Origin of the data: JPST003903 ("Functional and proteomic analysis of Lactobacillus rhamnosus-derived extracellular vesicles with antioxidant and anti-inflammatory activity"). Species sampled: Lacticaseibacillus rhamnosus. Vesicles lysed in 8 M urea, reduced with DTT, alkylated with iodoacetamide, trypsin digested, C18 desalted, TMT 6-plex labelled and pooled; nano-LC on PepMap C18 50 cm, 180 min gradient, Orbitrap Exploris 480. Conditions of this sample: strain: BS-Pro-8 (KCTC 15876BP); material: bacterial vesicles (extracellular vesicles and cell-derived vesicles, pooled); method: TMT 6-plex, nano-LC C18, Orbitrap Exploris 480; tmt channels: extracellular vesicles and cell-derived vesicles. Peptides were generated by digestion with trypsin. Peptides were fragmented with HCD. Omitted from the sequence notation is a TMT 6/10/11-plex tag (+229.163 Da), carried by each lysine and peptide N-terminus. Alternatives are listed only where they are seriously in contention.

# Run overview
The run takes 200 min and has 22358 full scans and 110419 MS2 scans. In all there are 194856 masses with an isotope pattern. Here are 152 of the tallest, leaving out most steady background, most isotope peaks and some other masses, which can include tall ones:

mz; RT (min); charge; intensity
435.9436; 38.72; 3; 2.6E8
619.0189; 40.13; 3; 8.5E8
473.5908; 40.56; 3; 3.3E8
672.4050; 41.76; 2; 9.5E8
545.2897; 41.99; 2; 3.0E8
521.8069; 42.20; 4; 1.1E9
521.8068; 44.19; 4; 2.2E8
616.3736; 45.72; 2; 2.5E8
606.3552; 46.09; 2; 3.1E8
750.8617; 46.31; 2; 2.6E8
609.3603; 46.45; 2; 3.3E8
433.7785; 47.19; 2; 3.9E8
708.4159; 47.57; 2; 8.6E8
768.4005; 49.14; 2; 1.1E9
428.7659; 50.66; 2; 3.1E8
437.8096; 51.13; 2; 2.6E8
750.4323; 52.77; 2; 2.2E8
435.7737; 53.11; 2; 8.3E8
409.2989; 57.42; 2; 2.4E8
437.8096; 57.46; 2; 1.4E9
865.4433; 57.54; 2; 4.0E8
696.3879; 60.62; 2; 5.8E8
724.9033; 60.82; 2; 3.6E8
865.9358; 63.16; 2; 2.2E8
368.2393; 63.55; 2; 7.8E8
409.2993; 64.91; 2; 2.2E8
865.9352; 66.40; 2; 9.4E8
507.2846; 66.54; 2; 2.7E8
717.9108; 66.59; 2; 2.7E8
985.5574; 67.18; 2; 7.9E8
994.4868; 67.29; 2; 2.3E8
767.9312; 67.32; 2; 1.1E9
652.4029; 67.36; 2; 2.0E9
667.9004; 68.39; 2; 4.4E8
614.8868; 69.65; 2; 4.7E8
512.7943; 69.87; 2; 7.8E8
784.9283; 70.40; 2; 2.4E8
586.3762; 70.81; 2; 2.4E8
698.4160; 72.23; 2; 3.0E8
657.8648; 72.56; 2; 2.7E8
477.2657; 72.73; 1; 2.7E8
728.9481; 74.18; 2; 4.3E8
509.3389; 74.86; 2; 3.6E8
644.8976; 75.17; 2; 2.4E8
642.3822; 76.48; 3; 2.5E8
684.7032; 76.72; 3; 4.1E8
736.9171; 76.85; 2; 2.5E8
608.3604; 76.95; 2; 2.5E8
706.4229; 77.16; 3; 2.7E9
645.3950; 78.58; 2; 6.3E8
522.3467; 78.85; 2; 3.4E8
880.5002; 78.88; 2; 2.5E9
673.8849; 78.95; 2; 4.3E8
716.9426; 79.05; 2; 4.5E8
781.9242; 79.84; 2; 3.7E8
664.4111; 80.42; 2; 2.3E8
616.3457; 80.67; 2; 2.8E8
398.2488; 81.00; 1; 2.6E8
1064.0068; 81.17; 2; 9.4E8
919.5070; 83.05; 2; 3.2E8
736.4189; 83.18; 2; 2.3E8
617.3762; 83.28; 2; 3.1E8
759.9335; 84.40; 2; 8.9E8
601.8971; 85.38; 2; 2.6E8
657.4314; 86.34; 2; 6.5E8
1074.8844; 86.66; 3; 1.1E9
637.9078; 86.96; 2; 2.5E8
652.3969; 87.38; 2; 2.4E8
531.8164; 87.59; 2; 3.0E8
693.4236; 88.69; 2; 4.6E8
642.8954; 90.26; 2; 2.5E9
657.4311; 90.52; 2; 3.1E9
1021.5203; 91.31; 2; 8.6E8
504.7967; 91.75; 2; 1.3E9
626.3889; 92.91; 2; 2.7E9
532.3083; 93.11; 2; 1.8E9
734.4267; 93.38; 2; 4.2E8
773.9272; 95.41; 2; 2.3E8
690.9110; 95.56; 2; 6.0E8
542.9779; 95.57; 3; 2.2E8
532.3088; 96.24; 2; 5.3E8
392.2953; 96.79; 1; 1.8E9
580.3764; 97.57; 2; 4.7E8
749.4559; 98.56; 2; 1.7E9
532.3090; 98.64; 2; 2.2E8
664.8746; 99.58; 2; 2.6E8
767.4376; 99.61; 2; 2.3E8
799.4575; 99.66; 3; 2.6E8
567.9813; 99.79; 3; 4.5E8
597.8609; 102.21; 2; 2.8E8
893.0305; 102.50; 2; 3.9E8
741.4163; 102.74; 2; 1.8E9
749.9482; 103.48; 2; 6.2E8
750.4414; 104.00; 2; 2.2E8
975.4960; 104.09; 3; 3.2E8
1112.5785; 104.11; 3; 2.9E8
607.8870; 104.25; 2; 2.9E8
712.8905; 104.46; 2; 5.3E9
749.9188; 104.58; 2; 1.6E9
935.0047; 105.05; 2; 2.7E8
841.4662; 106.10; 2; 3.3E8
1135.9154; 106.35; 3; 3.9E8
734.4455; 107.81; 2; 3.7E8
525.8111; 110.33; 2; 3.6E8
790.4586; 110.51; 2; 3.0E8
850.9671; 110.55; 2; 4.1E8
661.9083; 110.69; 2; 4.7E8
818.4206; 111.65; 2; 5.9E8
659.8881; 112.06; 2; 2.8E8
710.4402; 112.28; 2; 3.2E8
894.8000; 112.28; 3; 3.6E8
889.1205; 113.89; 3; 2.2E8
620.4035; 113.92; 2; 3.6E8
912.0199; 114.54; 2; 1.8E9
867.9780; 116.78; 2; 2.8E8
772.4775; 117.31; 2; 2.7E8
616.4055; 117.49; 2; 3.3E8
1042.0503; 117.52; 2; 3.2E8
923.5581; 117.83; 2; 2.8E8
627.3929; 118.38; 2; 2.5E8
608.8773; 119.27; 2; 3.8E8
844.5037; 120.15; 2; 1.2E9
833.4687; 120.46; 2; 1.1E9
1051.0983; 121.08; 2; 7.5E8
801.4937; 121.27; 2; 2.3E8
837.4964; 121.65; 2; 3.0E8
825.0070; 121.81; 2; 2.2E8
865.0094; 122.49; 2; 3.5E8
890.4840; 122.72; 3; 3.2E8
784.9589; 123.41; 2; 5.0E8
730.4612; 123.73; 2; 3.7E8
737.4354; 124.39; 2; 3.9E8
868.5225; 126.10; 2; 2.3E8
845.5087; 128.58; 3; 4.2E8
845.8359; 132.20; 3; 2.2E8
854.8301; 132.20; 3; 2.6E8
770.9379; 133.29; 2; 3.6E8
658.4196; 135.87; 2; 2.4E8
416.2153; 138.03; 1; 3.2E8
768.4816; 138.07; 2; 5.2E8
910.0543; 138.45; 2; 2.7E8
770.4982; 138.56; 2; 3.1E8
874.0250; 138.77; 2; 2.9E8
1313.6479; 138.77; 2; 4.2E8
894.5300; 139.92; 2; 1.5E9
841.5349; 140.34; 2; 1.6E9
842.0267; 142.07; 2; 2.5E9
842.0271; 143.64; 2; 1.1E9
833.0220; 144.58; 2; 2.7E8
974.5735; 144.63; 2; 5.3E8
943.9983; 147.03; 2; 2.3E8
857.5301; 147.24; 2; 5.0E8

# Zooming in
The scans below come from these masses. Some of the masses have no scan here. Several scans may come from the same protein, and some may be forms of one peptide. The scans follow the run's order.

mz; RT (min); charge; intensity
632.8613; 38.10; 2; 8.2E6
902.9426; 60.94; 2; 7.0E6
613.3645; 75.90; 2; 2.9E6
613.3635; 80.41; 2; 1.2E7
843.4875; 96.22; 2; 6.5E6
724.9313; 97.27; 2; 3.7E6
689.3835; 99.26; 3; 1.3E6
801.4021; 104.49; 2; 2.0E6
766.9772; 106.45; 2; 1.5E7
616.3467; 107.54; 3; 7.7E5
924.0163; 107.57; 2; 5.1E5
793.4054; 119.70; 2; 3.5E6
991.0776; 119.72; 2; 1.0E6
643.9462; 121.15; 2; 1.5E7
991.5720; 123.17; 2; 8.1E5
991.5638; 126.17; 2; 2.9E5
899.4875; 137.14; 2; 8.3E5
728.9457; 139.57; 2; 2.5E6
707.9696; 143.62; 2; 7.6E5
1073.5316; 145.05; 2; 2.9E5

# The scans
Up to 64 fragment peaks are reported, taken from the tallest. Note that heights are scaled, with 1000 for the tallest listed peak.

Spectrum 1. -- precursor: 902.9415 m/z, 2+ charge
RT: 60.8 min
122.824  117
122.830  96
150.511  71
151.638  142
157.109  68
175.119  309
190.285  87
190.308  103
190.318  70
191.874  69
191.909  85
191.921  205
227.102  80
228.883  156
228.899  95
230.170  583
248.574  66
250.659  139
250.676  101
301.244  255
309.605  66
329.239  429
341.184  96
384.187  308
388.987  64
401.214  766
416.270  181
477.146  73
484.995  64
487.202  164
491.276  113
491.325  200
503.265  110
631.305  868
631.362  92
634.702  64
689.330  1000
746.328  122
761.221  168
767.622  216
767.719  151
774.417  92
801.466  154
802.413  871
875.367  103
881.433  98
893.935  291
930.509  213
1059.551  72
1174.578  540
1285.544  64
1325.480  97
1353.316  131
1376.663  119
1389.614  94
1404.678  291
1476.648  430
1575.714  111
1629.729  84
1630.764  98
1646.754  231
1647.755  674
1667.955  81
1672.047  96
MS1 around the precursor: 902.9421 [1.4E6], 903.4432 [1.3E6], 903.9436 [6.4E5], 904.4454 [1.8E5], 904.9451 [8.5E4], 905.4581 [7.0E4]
Best hit: VSSQGLEEDTEPER 99%
Protein: Putative glycosyltransferase (epsC, Q9FDJ5)
Fragment annotation: 157.109 (y1-H2O), 175.119 (y1), 227.102 (int EP), 230.170 (intact tag), 301.244 (a1), 329.239 (b1), 384.187 (y3-NH3), 401.214 (y3), 416.270 (b2), 487.202 (int LEED), 631.305 (y5), 631.362 (b4), 746.328 (y6), 801.466 (b6), 875.367 (y7), 893.935 (precursor-H2O^2+), 930.509 (b7), 1059.551 (b8), 1174.578 (b9), 1285.544 (y11-NH3), 1389.614 (y12), 1404.678 (b11), 1476.648 (y13), 1630.764 (b13)

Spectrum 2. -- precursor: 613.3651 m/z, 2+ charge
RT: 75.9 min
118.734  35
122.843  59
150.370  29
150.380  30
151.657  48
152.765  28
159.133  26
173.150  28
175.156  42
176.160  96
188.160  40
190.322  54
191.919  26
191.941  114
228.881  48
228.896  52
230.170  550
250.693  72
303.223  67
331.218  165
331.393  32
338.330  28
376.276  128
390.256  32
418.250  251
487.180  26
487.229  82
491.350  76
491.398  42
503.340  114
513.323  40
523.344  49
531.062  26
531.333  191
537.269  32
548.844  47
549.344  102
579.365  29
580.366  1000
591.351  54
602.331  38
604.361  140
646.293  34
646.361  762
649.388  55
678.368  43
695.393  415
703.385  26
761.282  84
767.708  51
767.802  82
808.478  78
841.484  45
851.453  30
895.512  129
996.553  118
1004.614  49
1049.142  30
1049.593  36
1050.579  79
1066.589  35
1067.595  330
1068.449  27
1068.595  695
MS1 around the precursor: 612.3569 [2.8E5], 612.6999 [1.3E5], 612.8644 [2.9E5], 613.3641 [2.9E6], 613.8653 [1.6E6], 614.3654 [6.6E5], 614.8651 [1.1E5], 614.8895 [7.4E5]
Best hit: TSIDGFK 99%
Protein: Dihydroorotate dehydrogenase (pyrD, A0A179Y316)
Fragment annotation: 230.170 (intact tag), 303.223 (a1), 331.218 (b1), 376.276 (y1), 390.256 (a2), 418.250 (b2), 503.340 (a3), 513.323 (b3-H2O), 523.344 (y2), 531.333 (b3), 580.366 (y3), 604.361 (precursor-H2O^2+), 646.361 (b4), 678.368 (y4-NH3), 695.393 (y4), 703.385 (b5), 808.478 (y5), 895.512 (y6)

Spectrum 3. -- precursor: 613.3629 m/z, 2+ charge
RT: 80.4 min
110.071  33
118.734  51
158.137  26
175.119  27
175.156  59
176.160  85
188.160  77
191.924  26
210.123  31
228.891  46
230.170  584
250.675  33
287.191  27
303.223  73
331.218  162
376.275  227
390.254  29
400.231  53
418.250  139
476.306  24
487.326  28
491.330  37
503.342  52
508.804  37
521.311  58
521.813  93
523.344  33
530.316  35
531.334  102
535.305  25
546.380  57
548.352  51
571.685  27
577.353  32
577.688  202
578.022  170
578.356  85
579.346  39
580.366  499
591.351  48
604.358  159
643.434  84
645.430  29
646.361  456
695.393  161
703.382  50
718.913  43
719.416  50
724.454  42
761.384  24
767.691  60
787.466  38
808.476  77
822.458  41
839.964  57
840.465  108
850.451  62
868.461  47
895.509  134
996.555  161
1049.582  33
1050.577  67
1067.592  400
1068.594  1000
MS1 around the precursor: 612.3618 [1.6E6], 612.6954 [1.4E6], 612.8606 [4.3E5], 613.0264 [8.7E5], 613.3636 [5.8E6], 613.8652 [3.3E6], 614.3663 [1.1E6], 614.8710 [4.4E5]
Same precursor as scan 2, but 4 min later. Shared peaks include scan 2's b4, b5, y1, y2, y3, y4, y5 and y6.
Best hit: TSIDGFK 99%
Protein: Dihydroorotate dehydrogenase (pyrD, A0A179Y316)
Fragment annotation: 230.170 (intact tag), 303.223 (a1), 331.218 (b1), 376.275 (y1), 390.254 (a2), 418.250 (b2), 503.342 (a3), 523.344 (y2), 531.334 (b3), 580.366 (y3), 604.358 (precursor-H2O^2+), 646.361 (b4), 695.393 (y4), 703.382 (b5), 808.476 (y5), 822.458 (a6), 850.451 (b6), 895.509 (y6)

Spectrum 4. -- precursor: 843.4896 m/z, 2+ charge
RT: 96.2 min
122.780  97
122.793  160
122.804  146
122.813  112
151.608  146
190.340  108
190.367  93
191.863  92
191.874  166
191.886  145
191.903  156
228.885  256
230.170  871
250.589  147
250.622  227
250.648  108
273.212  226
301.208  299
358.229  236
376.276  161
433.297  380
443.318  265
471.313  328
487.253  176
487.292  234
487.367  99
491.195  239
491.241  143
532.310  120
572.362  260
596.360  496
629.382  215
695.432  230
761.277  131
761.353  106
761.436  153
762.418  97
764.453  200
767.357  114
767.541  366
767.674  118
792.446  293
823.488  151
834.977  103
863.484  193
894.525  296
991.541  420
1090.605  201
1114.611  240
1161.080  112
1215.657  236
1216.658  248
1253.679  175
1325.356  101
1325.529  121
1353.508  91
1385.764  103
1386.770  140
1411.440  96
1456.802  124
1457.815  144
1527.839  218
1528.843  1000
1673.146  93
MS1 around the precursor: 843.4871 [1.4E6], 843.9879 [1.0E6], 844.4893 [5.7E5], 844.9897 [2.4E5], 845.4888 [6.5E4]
Best hit: AGITGYAQVYGK 99%
Protein: Putative glycosyltransferase (epsC, Q9FDJ5)
Fragment annotation: 230.170 (intact tag), 273.212 (a1), 301.208 (b1), 358.229 (b2), 376.276 (y1), 433.297 (y2), 443.318 (a3), 471.313 (b3), 572.362 (b4), 596.360 (y3), 629.382 (b5), 695.432 (y4), 764.453 (a6), 792.446 (b6), 823.488 (y5), 834.977 (precursor-NH3^2+), 863.484 (b7), 894.525 (y6), 991.541 (b8), 1090.605 (b9), 1114.611 (y8), 1215.657 (y9), 1216.658 (y9 isotope), 1253.679 (b10), 1385.764 (y11), 1386.770 (y11 isotope)

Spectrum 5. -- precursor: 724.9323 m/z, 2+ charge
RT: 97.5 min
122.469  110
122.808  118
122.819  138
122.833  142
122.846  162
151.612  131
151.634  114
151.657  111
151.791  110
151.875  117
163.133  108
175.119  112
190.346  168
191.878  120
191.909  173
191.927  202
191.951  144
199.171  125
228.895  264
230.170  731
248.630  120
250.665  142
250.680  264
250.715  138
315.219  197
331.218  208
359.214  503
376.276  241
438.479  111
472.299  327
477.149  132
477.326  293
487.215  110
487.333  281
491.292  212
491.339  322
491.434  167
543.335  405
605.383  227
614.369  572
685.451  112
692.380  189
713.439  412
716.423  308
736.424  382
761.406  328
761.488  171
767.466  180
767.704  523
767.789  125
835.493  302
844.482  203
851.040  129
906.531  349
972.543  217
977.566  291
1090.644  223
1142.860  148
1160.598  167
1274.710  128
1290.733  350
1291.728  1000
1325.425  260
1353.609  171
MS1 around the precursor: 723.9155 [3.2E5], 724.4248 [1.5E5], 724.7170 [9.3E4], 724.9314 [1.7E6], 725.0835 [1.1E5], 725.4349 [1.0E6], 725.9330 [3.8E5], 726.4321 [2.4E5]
Best hit: ELAAVMQTK 99%
Protein: Dihydroorotate dehydrogenase (pyrD, A0A179Y316)
Fragment annotation: 230.170 (intact tag), 331.218 (a1), 359.214 (b1), 376.276 (y1), 472.299 (b2), 477.326 (y2), 543.335 (b3), 605.383 (y3), 614.369 (b4), 685.451 (a5), 713.439 (b5), 716.423 (precursor-NH3^2+), 736.424 (y4), 835.493 (y5), 844.482 (b6), 906.531 (y6), 972.543 (b7), 977.566 (y7), 1090.644 (y8)

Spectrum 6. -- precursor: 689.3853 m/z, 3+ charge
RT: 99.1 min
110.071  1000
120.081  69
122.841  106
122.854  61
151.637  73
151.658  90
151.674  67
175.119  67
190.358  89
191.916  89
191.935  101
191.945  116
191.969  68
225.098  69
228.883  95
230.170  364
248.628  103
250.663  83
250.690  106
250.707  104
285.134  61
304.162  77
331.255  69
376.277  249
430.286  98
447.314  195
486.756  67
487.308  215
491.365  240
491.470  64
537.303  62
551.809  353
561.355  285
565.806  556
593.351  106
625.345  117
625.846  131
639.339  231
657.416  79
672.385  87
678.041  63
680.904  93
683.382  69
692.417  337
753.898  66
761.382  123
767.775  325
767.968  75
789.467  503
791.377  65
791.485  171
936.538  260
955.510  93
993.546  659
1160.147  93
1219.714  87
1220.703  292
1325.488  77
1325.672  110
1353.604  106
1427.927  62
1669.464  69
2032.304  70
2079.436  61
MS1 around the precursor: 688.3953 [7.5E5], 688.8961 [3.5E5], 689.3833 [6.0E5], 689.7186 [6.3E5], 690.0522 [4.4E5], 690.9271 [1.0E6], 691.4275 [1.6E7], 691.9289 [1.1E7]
Best hit: VTYVVSDHFVENAK 99%
Protein: Putative glycosyltransferase (epsC, Q9FDJ5)
Fragment annotation: 110.071 (H immonium), 120.081 (F immonium), 230.170 (intact tag), 285.134 (int HF), 376.277 (y1), 430.286 (b2), 447.314 (y2), 537.303 (y7^2+), 561.355 (y3), 565.806 (b8^2+), 593.351 (b3), 639.339 (b9^2+), 672.385 (y4-H2O), 683.382 (precursor-H2O^3+), 692.417 (b4), 789.467 (y5), 791.485 (b5), 936.538 (y6), 993.546 (b7)

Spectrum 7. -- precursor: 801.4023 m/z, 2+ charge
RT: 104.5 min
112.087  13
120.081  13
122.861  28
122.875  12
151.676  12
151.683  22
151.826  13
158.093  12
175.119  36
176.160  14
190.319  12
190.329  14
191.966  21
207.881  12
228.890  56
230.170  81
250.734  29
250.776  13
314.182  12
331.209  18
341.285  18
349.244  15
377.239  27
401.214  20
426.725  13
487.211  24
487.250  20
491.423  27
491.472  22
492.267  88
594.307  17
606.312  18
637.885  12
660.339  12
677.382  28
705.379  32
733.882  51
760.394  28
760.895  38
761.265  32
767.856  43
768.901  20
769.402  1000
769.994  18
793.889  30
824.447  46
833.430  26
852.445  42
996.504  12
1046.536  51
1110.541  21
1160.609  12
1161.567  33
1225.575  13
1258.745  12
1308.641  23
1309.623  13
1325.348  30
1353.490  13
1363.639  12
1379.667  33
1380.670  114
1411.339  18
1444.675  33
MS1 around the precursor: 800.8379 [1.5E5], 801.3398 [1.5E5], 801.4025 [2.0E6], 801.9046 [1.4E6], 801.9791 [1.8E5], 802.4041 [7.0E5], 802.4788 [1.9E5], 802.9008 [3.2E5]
Best hit: FDNVFM[Oxidation]NASGVR 90%
Protein: Dihydroorotate dehydrogenase (pyrD, A0A179Y316)
Fragment annotation: 112.087 (R-NH3 immonium), 120.081 (F immonium), 158.093 (y1-NH3), 175.119 (y1), 230.170 (intact tag), 314.182 (y3-NH3), 331.209 (y3), 349.244 (a1), 377.239 (b1), 401.214 (y4-NH3), 492.267 (b2), 606.312 (b3), 677.382 (a4), 705.379 (b4), 769.402 (precursor-CH4SO^2+), 824.447 (a5), 833.430 (y8-CH4SO), 852.445 (b5), 996.504 (y9), 1046.536 (y10-CH4SO), 1110.541 (y10), 1161.567 (y11-CH4SO), 1225.575 (y11)

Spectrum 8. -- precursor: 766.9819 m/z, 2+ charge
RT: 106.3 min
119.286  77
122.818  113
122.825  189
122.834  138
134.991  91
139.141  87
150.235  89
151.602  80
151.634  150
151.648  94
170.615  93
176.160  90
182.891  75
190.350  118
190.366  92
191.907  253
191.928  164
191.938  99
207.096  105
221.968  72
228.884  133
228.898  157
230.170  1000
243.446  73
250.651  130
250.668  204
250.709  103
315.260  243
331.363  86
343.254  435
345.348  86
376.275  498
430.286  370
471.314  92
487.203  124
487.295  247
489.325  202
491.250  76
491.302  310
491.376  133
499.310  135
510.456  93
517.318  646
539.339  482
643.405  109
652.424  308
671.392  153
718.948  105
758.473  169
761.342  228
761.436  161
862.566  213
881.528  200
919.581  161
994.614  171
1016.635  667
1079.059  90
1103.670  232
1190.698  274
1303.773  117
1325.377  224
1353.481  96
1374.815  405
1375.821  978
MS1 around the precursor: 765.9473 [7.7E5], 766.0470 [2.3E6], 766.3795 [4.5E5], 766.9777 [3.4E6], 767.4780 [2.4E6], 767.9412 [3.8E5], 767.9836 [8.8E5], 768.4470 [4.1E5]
Best hit: LSSPGPIIYK 99%
Protein: Putative glycosyltransferase (epsC, Q9FDJ5)
Fragment annotation: 230.170 (intact tag), 315.260 (a1), 343.254 (b1), 376.275 (y1), 430.286 (b2), 487.295 (int PIIY), 489.325 (a3), 499.310 (b3-H2O), 517.318 (b3), 539.339 (y2), 652.424 (y3), 671.392 (b5), 862.566 (y5), 881.528 (b7), 919.581 (y6), 994.614 (b8), 1016.635 (y7), 1103.670 (y8), 1190.698 (y9)

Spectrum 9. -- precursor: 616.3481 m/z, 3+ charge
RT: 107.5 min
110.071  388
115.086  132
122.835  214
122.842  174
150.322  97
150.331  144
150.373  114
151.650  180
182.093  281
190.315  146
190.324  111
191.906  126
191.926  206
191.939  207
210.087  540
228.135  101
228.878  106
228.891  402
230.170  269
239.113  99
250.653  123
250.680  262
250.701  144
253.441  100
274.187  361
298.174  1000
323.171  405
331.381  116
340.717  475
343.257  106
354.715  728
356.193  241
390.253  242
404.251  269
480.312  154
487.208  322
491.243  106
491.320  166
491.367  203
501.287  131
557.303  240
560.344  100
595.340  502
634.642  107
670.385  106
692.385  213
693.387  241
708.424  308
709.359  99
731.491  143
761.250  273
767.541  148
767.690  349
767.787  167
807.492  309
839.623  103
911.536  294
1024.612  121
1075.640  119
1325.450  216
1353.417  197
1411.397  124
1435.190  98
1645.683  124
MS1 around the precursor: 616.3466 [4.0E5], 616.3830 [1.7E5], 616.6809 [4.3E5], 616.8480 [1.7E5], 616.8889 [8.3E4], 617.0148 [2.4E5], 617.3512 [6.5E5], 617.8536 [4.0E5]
Best hit: LHDLVVQQDITHLS 90%
Protein: Putative glycosyltransferase (epsC, Q9FDJ5)
Fragment annotation: 110.071 (H immonium), 230.170 (intact tag), 298.174 (b3^2+), 343.257 (b1), 354.715 (b4^2+), 356.193 (y3), 404.251 (b5^2+), 480.312 (b2), 595.340 (b3), 708.424 (b4), 807.492 (b5)

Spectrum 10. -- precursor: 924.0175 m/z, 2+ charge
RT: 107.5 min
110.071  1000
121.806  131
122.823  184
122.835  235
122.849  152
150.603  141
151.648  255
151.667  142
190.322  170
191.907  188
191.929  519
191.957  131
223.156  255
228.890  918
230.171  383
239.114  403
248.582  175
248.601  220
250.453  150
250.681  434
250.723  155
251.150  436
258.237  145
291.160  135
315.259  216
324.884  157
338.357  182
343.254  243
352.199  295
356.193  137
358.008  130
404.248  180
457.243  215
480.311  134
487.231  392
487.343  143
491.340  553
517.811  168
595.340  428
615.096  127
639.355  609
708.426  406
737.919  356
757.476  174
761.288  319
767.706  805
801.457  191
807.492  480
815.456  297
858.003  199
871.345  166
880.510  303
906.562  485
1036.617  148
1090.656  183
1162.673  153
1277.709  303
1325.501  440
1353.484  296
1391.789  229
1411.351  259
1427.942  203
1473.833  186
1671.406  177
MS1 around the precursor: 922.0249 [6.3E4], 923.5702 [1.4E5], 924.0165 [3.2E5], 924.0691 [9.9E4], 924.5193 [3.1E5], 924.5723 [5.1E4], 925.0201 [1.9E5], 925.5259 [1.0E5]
Same neutral mass as scan 9, in a different charge state and at about the same time. Shared peaks include that scan's b1, b2, b3, b4, b5 and y3.
Best hit: LHDLVVQQDITHLS 99%
Protein: Putative glycosyltransferase (epsC, Q9FDJ5)
Fragment annotation: 110.071 (H immonium), 230.171 (intact tag), 315.259 (a1), 343.254 (b1), 352.199 (int ITH), 356.193 (y3), 457.243 (y4), 480.311 (b2), 517.811 (b7^2+), 595.340 (b3), 639.355 (b9^2+), 708.426 (b4), 737.919 (b11-NH3^2+), 807.492 (b5), 906.562 (b6), 1162.673 (b8), 1277.709 (b9), 1473.833 (b11-H2O)

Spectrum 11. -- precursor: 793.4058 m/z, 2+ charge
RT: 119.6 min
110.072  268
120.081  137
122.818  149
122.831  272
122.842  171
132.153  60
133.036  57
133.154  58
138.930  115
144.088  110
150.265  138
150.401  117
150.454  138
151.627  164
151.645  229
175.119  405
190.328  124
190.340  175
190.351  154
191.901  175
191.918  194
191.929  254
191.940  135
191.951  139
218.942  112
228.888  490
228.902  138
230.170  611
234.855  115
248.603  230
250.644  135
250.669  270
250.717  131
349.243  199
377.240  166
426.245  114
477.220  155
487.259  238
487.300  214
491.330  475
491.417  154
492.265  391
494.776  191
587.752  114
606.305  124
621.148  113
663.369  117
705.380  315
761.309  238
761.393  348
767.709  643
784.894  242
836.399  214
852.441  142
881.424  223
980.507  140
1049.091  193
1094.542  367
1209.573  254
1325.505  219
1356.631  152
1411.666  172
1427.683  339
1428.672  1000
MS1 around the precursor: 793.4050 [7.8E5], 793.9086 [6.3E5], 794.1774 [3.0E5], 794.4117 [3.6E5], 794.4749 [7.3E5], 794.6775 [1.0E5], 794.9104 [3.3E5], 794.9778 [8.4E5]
Compared with scan 7, this peptide measures about 15.99 Da lighter. The peaks in common include scan 7's b1, b2, b3, b4, b5 and y1. Shifted by that mass: scan 7's y9 to 980.507, y10 to 1094.542, y11 to 1209.573.
Best hit: FDNVFMNASGVR 99%
Protein: Dihydroorotate dehydrogenase (pyrD, A0A179Y316)
Fragment annotation: 120.081 (F immonium), 175.119 (y1), 230.170 (intact tag), 349.243 (a1), 377.240 (b1), 492.265 (b2), 606.305 (b3), 705.380 (b4), 784.894 (precursor-NH3^2+), 852.441 (b5), 881.424 (y8), 980.507 (y9), 1094.542 (y10), 1209.573 (y11), 1411.666 (b11)

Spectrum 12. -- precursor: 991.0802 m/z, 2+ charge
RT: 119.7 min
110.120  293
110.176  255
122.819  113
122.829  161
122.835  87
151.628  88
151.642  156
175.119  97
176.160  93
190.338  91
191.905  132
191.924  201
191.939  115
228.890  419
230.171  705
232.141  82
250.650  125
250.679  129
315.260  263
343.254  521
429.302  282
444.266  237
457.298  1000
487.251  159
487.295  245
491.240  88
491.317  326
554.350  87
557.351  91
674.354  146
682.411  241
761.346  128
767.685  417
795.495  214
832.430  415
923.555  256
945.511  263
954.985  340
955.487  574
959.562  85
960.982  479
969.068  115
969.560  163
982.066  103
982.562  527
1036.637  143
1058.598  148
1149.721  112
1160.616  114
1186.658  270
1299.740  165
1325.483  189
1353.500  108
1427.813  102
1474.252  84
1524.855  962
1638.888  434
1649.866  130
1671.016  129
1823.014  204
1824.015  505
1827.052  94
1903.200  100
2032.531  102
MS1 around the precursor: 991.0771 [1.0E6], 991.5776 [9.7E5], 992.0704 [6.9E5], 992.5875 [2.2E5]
Best hit: LNPQIQIIGTGGITNGR 99%
Protein: Dihydroorotate dehydrogenase (pyrD, A0A179Y316)
Fragment annotation: 175.119 (y1), 230.171 (intact tag), 232.141 (y2), 315.260 (a1), 343.254 (b1), 429.302 (a2), 457.298 (b2), 554.350 (b3), 674.354 (y7), 682.411 (b4), 795.495 (b5), 832.430 (y9), 923.555 (b6), 945.511 (y10), 982.066 (precursor-H2O^2+), 982.562 (precursor-NH3^2+), 1036.637 (b7), 1058.598 (y11), 1149.721 (b8), 1186.658 (y12), 1299.740 (y13), 1524.855 (y15), 1638.888 (y16)

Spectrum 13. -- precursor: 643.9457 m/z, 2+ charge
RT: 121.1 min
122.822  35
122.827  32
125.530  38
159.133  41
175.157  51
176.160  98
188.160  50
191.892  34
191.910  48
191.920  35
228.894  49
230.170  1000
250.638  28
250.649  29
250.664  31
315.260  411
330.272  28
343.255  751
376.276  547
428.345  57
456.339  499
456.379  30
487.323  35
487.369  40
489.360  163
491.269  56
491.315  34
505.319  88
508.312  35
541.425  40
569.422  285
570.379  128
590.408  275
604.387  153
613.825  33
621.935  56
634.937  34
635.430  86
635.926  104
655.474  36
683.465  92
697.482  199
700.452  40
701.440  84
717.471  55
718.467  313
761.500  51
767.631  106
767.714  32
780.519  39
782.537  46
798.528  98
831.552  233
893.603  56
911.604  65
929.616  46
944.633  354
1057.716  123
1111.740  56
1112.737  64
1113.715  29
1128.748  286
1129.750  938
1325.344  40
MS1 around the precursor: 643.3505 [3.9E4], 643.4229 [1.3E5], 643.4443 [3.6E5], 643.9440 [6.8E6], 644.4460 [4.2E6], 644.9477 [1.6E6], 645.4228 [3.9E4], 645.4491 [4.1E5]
Best hit: ILLQTIK 99%
Protein: Putative glycosyltransferase (epsC, Q9FDJ5)
Fragment annotation: 230.170 (intact tag), 315.260 (a1), 343.255 (b1), 376.276 (y1), 428.345 (a2), 456.339 (b2), 489.360 (y2), 541.425 (a3), 569.422 (b3), 590.408 (y3), 634.937 (precursor-H2O^2+), 635.430 (precursor-NH3^2+), 635.926 (precursor-NH3^2+ isotope), 697.482 (b4), 700.452 (y4-H2O), 701.440 (y4-NH3), 718.467 (y4), 780.519 (b5-H2O), 798.528 (b5), 831.552 (y5), 893.603 (b6-H2O), 944.633 (y6)
Probable second peptide in the scan: LLNIVEK/2 at m/z 643.93, with 505.319 (y2), 570.379 (b3), 604.387 (y3), 683.465 (b4), 717.471 (y4), 782.537 (b5)

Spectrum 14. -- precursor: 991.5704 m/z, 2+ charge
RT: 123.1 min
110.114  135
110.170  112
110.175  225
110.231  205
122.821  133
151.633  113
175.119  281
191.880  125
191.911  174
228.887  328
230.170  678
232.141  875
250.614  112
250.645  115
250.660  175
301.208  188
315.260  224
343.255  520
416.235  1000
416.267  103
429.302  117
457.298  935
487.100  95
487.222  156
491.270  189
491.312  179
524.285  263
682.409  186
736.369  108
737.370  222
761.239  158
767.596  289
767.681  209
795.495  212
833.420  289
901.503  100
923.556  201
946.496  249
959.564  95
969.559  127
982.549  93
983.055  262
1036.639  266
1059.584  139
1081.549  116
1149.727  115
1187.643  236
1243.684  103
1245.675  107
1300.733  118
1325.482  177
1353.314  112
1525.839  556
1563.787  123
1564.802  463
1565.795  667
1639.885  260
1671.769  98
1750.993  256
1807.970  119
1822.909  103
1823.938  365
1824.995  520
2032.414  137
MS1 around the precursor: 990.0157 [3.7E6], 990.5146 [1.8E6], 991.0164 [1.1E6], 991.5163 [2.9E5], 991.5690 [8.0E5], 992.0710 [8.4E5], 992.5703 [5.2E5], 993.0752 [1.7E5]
Compared with scan 12, this peptide measures about 0.98 Da heavier. The peaks in common include scan 12's b2, b4, b5, b6, b7, b8, y1 and y2. Shifted by that mass: scan 12's y9 to 833.420, y10 to 946.496, y11 to 1059.584, y12 to 1187.643, y13 to 1300.733.
Best hit: LNPQIQIIGTGGITN[Deamidated]GR 98%
Protein: Dihydroorotate dehydrogenase (pyrD, A0A179Y316)
Fragment annotation: 175.119 (y1), 230.170 (intact tag), 232.141 (y2), 315.260 (a1), 343.255 (b1), 429.302 (a2), 457.298 (b2), 682.409 (b4), 795.495 (b5), 833.420 (y9), 923.556 (b6), 946.496 (y10), 983.055 (precursor-NH3^2+), 1036.639 (b7), 1059.584 (y11), 1149.727 (b8), 1187.643 (y12), 1300.733 (y13), 1525.839 (y15), 1639.885 (y16), 1750.993 (b15)

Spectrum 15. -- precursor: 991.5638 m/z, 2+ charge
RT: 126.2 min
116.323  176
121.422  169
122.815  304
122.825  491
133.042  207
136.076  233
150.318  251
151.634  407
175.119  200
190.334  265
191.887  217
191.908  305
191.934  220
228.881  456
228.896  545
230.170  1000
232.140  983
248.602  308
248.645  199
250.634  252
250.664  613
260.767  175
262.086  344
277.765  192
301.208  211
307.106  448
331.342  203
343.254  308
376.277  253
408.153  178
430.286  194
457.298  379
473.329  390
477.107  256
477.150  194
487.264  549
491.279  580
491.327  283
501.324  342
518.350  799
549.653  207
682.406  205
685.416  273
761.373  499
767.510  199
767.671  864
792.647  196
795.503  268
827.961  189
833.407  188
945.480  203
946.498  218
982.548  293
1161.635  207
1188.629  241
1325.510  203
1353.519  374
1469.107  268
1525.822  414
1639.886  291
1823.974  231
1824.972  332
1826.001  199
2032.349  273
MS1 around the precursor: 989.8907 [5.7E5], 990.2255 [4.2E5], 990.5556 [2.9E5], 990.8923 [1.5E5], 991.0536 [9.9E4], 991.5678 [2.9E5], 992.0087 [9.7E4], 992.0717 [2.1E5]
Same precursor as scan 14, but 3 min later. Shared peaks include scan 14's b4, b5, y1, y2, y9, y10, y15 and y16.
Best hit: LNPQIQIIGTGGITN[Deamidated]GR 95%
Protein: Dihydroorotate dehydrogenase (pyrD, A0A179Y316)
Fragment annotation: 175.119 (y1), 230.170 (intact tag), 232.140 (y2), 343.254 (b1), 457.298 (b2), 682.406 (b4), 795.503 (b5), 833.407 (y9), 946.498 (y10), 982.548 (precursor-H2O^2+), 1525.822 (y15), 1639.886 (y16)

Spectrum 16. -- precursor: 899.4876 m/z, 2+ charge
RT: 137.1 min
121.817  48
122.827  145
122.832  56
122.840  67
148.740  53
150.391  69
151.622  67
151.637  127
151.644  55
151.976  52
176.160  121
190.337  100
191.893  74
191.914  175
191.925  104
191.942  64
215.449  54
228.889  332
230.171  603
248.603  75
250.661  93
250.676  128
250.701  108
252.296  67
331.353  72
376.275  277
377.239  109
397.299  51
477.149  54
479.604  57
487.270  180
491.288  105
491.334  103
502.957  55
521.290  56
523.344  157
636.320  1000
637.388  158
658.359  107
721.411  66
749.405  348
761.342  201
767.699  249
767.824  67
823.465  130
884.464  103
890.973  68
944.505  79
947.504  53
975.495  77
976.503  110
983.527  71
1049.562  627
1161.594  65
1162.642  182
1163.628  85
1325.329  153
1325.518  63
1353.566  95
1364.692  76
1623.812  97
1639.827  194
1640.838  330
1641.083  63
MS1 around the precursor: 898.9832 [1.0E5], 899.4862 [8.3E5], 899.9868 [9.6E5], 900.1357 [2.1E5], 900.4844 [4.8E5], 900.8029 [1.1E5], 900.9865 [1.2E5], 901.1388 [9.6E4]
Best hit: FGSDIPEWNFK 99%
Protein: Putative glycosyltransferase (epsC, Q9FDJ5)
Fragment annotation: 230.171 (intact tag), 376.275 (y1), 377.239 (b1), 521.290 (b3), 523.344 (y2), 636.320 (b4), 637.388 (y3), 721.411 (a5), 749.405 (b5), 823.465 (y4), 890.973 (precursor-NH3^2+), 947.504 (a7), 975.495 (b7), 1049.562 (y6), 1162.642 (y7), 1364.692 (y9)

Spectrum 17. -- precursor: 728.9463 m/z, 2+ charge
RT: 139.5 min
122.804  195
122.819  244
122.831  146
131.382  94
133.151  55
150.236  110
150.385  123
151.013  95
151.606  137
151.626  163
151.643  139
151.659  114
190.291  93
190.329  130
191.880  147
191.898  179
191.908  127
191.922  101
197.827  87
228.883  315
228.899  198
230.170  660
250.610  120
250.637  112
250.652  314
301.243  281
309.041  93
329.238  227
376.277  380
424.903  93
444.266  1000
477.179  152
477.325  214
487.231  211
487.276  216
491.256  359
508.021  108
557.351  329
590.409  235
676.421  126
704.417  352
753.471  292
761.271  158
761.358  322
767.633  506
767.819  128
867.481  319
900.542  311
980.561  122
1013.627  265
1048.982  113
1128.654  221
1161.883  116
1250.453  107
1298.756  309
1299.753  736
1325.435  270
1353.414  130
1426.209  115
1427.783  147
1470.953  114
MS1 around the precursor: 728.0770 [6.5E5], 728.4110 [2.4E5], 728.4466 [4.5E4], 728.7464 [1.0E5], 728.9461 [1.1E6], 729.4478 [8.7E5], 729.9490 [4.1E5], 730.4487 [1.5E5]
Best hit: VDIFYLTK 99%
Protein: Putative glycosyltransferase (epsC, Q9FDJ5)
Fragment annotation: 230.170 (intact tag), 301.243 (a1), 329.238 (b1), 376.277 (y1), 444.266 (b2), 477.325 (y2), 557.351 (b3), 590.409 (y3), 676.421 (a4), 704.417 (b4), 753.471 (y4), 867.481 (b5), 900.542 (y5), 980.561 (b6), 1013.627 (y6), 1128.654 (y7)

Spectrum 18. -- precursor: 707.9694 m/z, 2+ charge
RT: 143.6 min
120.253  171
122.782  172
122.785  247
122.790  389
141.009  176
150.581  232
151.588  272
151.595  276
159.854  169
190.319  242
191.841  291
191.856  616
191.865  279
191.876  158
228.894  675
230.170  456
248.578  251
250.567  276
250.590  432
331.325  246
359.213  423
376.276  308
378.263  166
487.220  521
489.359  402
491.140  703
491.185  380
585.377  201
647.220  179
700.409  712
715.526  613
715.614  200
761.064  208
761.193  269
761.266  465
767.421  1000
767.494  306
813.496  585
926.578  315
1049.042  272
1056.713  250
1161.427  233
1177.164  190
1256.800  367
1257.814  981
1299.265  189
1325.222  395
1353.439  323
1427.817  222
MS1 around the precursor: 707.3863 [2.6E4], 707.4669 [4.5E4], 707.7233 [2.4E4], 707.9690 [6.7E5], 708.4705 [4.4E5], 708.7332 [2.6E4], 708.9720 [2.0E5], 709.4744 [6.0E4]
Best hit: EIIDIIIK 60% or EIIDLIIK 40%
Leucine and isoleucine cannot be told apart here.
Protein: Putative glycosyltransferase (epsC, Q9FDJ5)
Fragment annotation for the first candidate: 230.170 (intact tag), 359.213 (b1), 376.276 (y1), 489.359 (y2), 585.377 (b3), 700.409 (b4), 715.526 (y4), 813.496 (b5), 926.578 (b6), 1056.713 (y7)

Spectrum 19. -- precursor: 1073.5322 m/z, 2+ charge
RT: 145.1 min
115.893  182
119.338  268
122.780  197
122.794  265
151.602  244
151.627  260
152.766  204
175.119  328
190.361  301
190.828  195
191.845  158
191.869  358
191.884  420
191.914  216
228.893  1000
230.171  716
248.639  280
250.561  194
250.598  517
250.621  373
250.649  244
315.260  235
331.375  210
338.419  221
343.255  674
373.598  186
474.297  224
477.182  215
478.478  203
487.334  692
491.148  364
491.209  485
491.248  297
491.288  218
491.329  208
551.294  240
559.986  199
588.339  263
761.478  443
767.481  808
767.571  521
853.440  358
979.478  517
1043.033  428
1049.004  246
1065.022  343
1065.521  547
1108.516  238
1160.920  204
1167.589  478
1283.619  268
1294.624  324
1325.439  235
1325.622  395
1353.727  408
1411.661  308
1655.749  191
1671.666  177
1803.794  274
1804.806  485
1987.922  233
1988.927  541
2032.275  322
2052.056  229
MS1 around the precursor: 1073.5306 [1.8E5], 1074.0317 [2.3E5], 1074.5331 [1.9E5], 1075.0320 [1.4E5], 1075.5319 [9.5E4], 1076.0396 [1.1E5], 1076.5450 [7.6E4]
Best hit: LMNFEDESVMGITQFR 99%
Protein: Putative glycosyltransferase (epsC, Q9FDJ5)
Fragment annotation: 175.119 (y1), 230.171 (intact tag), 315.260 (a1), 343.255 (b1), 474.297 (b2), 551.294 (y4), 588.339 (b3), 979.478 (b6), 1065.022 (precursor-NH3^2+), 1065.521 (precursor-NH3^2+ isotope), 1108.516 (b7), 1167.589 (y10), 1294.624 (b9), 1411.661 (y12), 1655.749 (y14-NH3), 1803.794 (y15), 1804.806 (y15 isotope)

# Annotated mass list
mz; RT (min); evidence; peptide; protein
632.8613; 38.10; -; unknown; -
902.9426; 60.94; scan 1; VSSQGLEEDTEPER; epsC
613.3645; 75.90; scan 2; TSIDGFK; pyrD
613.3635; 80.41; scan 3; TSIDGFK; pyrD
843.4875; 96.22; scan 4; AGITGYAQVYGK; epsC
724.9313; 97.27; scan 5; ELAAVMQTK; pyrD
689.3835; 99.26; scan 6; VTYVVSDHFVENAK; epsC
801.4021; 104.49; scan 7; FDNVFM[Oxidation]NASGVR; pyrD
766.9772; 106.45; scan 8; LSSPGPIIYK; epsC
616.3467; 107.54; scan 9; LHDLVVQQDITHLS; epsC
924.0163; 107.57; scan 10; LHDLVVQQDITHLS; epsC
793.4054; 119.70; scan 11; FDNVFMNASGVR; pyrD
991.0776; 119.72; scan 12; LNPQIQIIGTGGITNGR; pyrD
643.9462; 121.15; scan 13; ILLQTIK; epsC
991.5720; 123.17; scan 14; LNPQIQIIGTGGITN[Deamidated]GR; pyrD
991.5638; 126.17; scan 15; LNPQIQIIGTGGITN[Deamidated]GR; pyrD
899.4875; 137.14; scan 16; FGSDIPEWNFK; epsC
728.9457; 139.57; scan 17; VDIFYLTK; epsC
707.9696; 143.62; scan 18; EIIDIIIK (I or L uncertain); epsC
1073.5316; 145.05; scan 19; LMNFEDESVMGITQFR; epsC

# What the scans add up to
- Scans 1, 4, 6, 8, 9, 10, 13, 16, 17, 18 and 19: 10 peptides of Putative glycosyltransferase (epsC, Q9FDJ5). These scans cover residues 35-45, 167-180, 186-193, 202-209, 230-245, 282-291, 387-398, 425-431, 437-450 and 453-466 of its 466 residues.
- Scans 2, 3, 5, 7, 11, 12, 14 and 15: 4 peptides of Dihydroorotate dehydrogenase (pyrD, A0A179Y316). These scans cover residues 6-24, 240-256 and 289-297 of its 313 residues.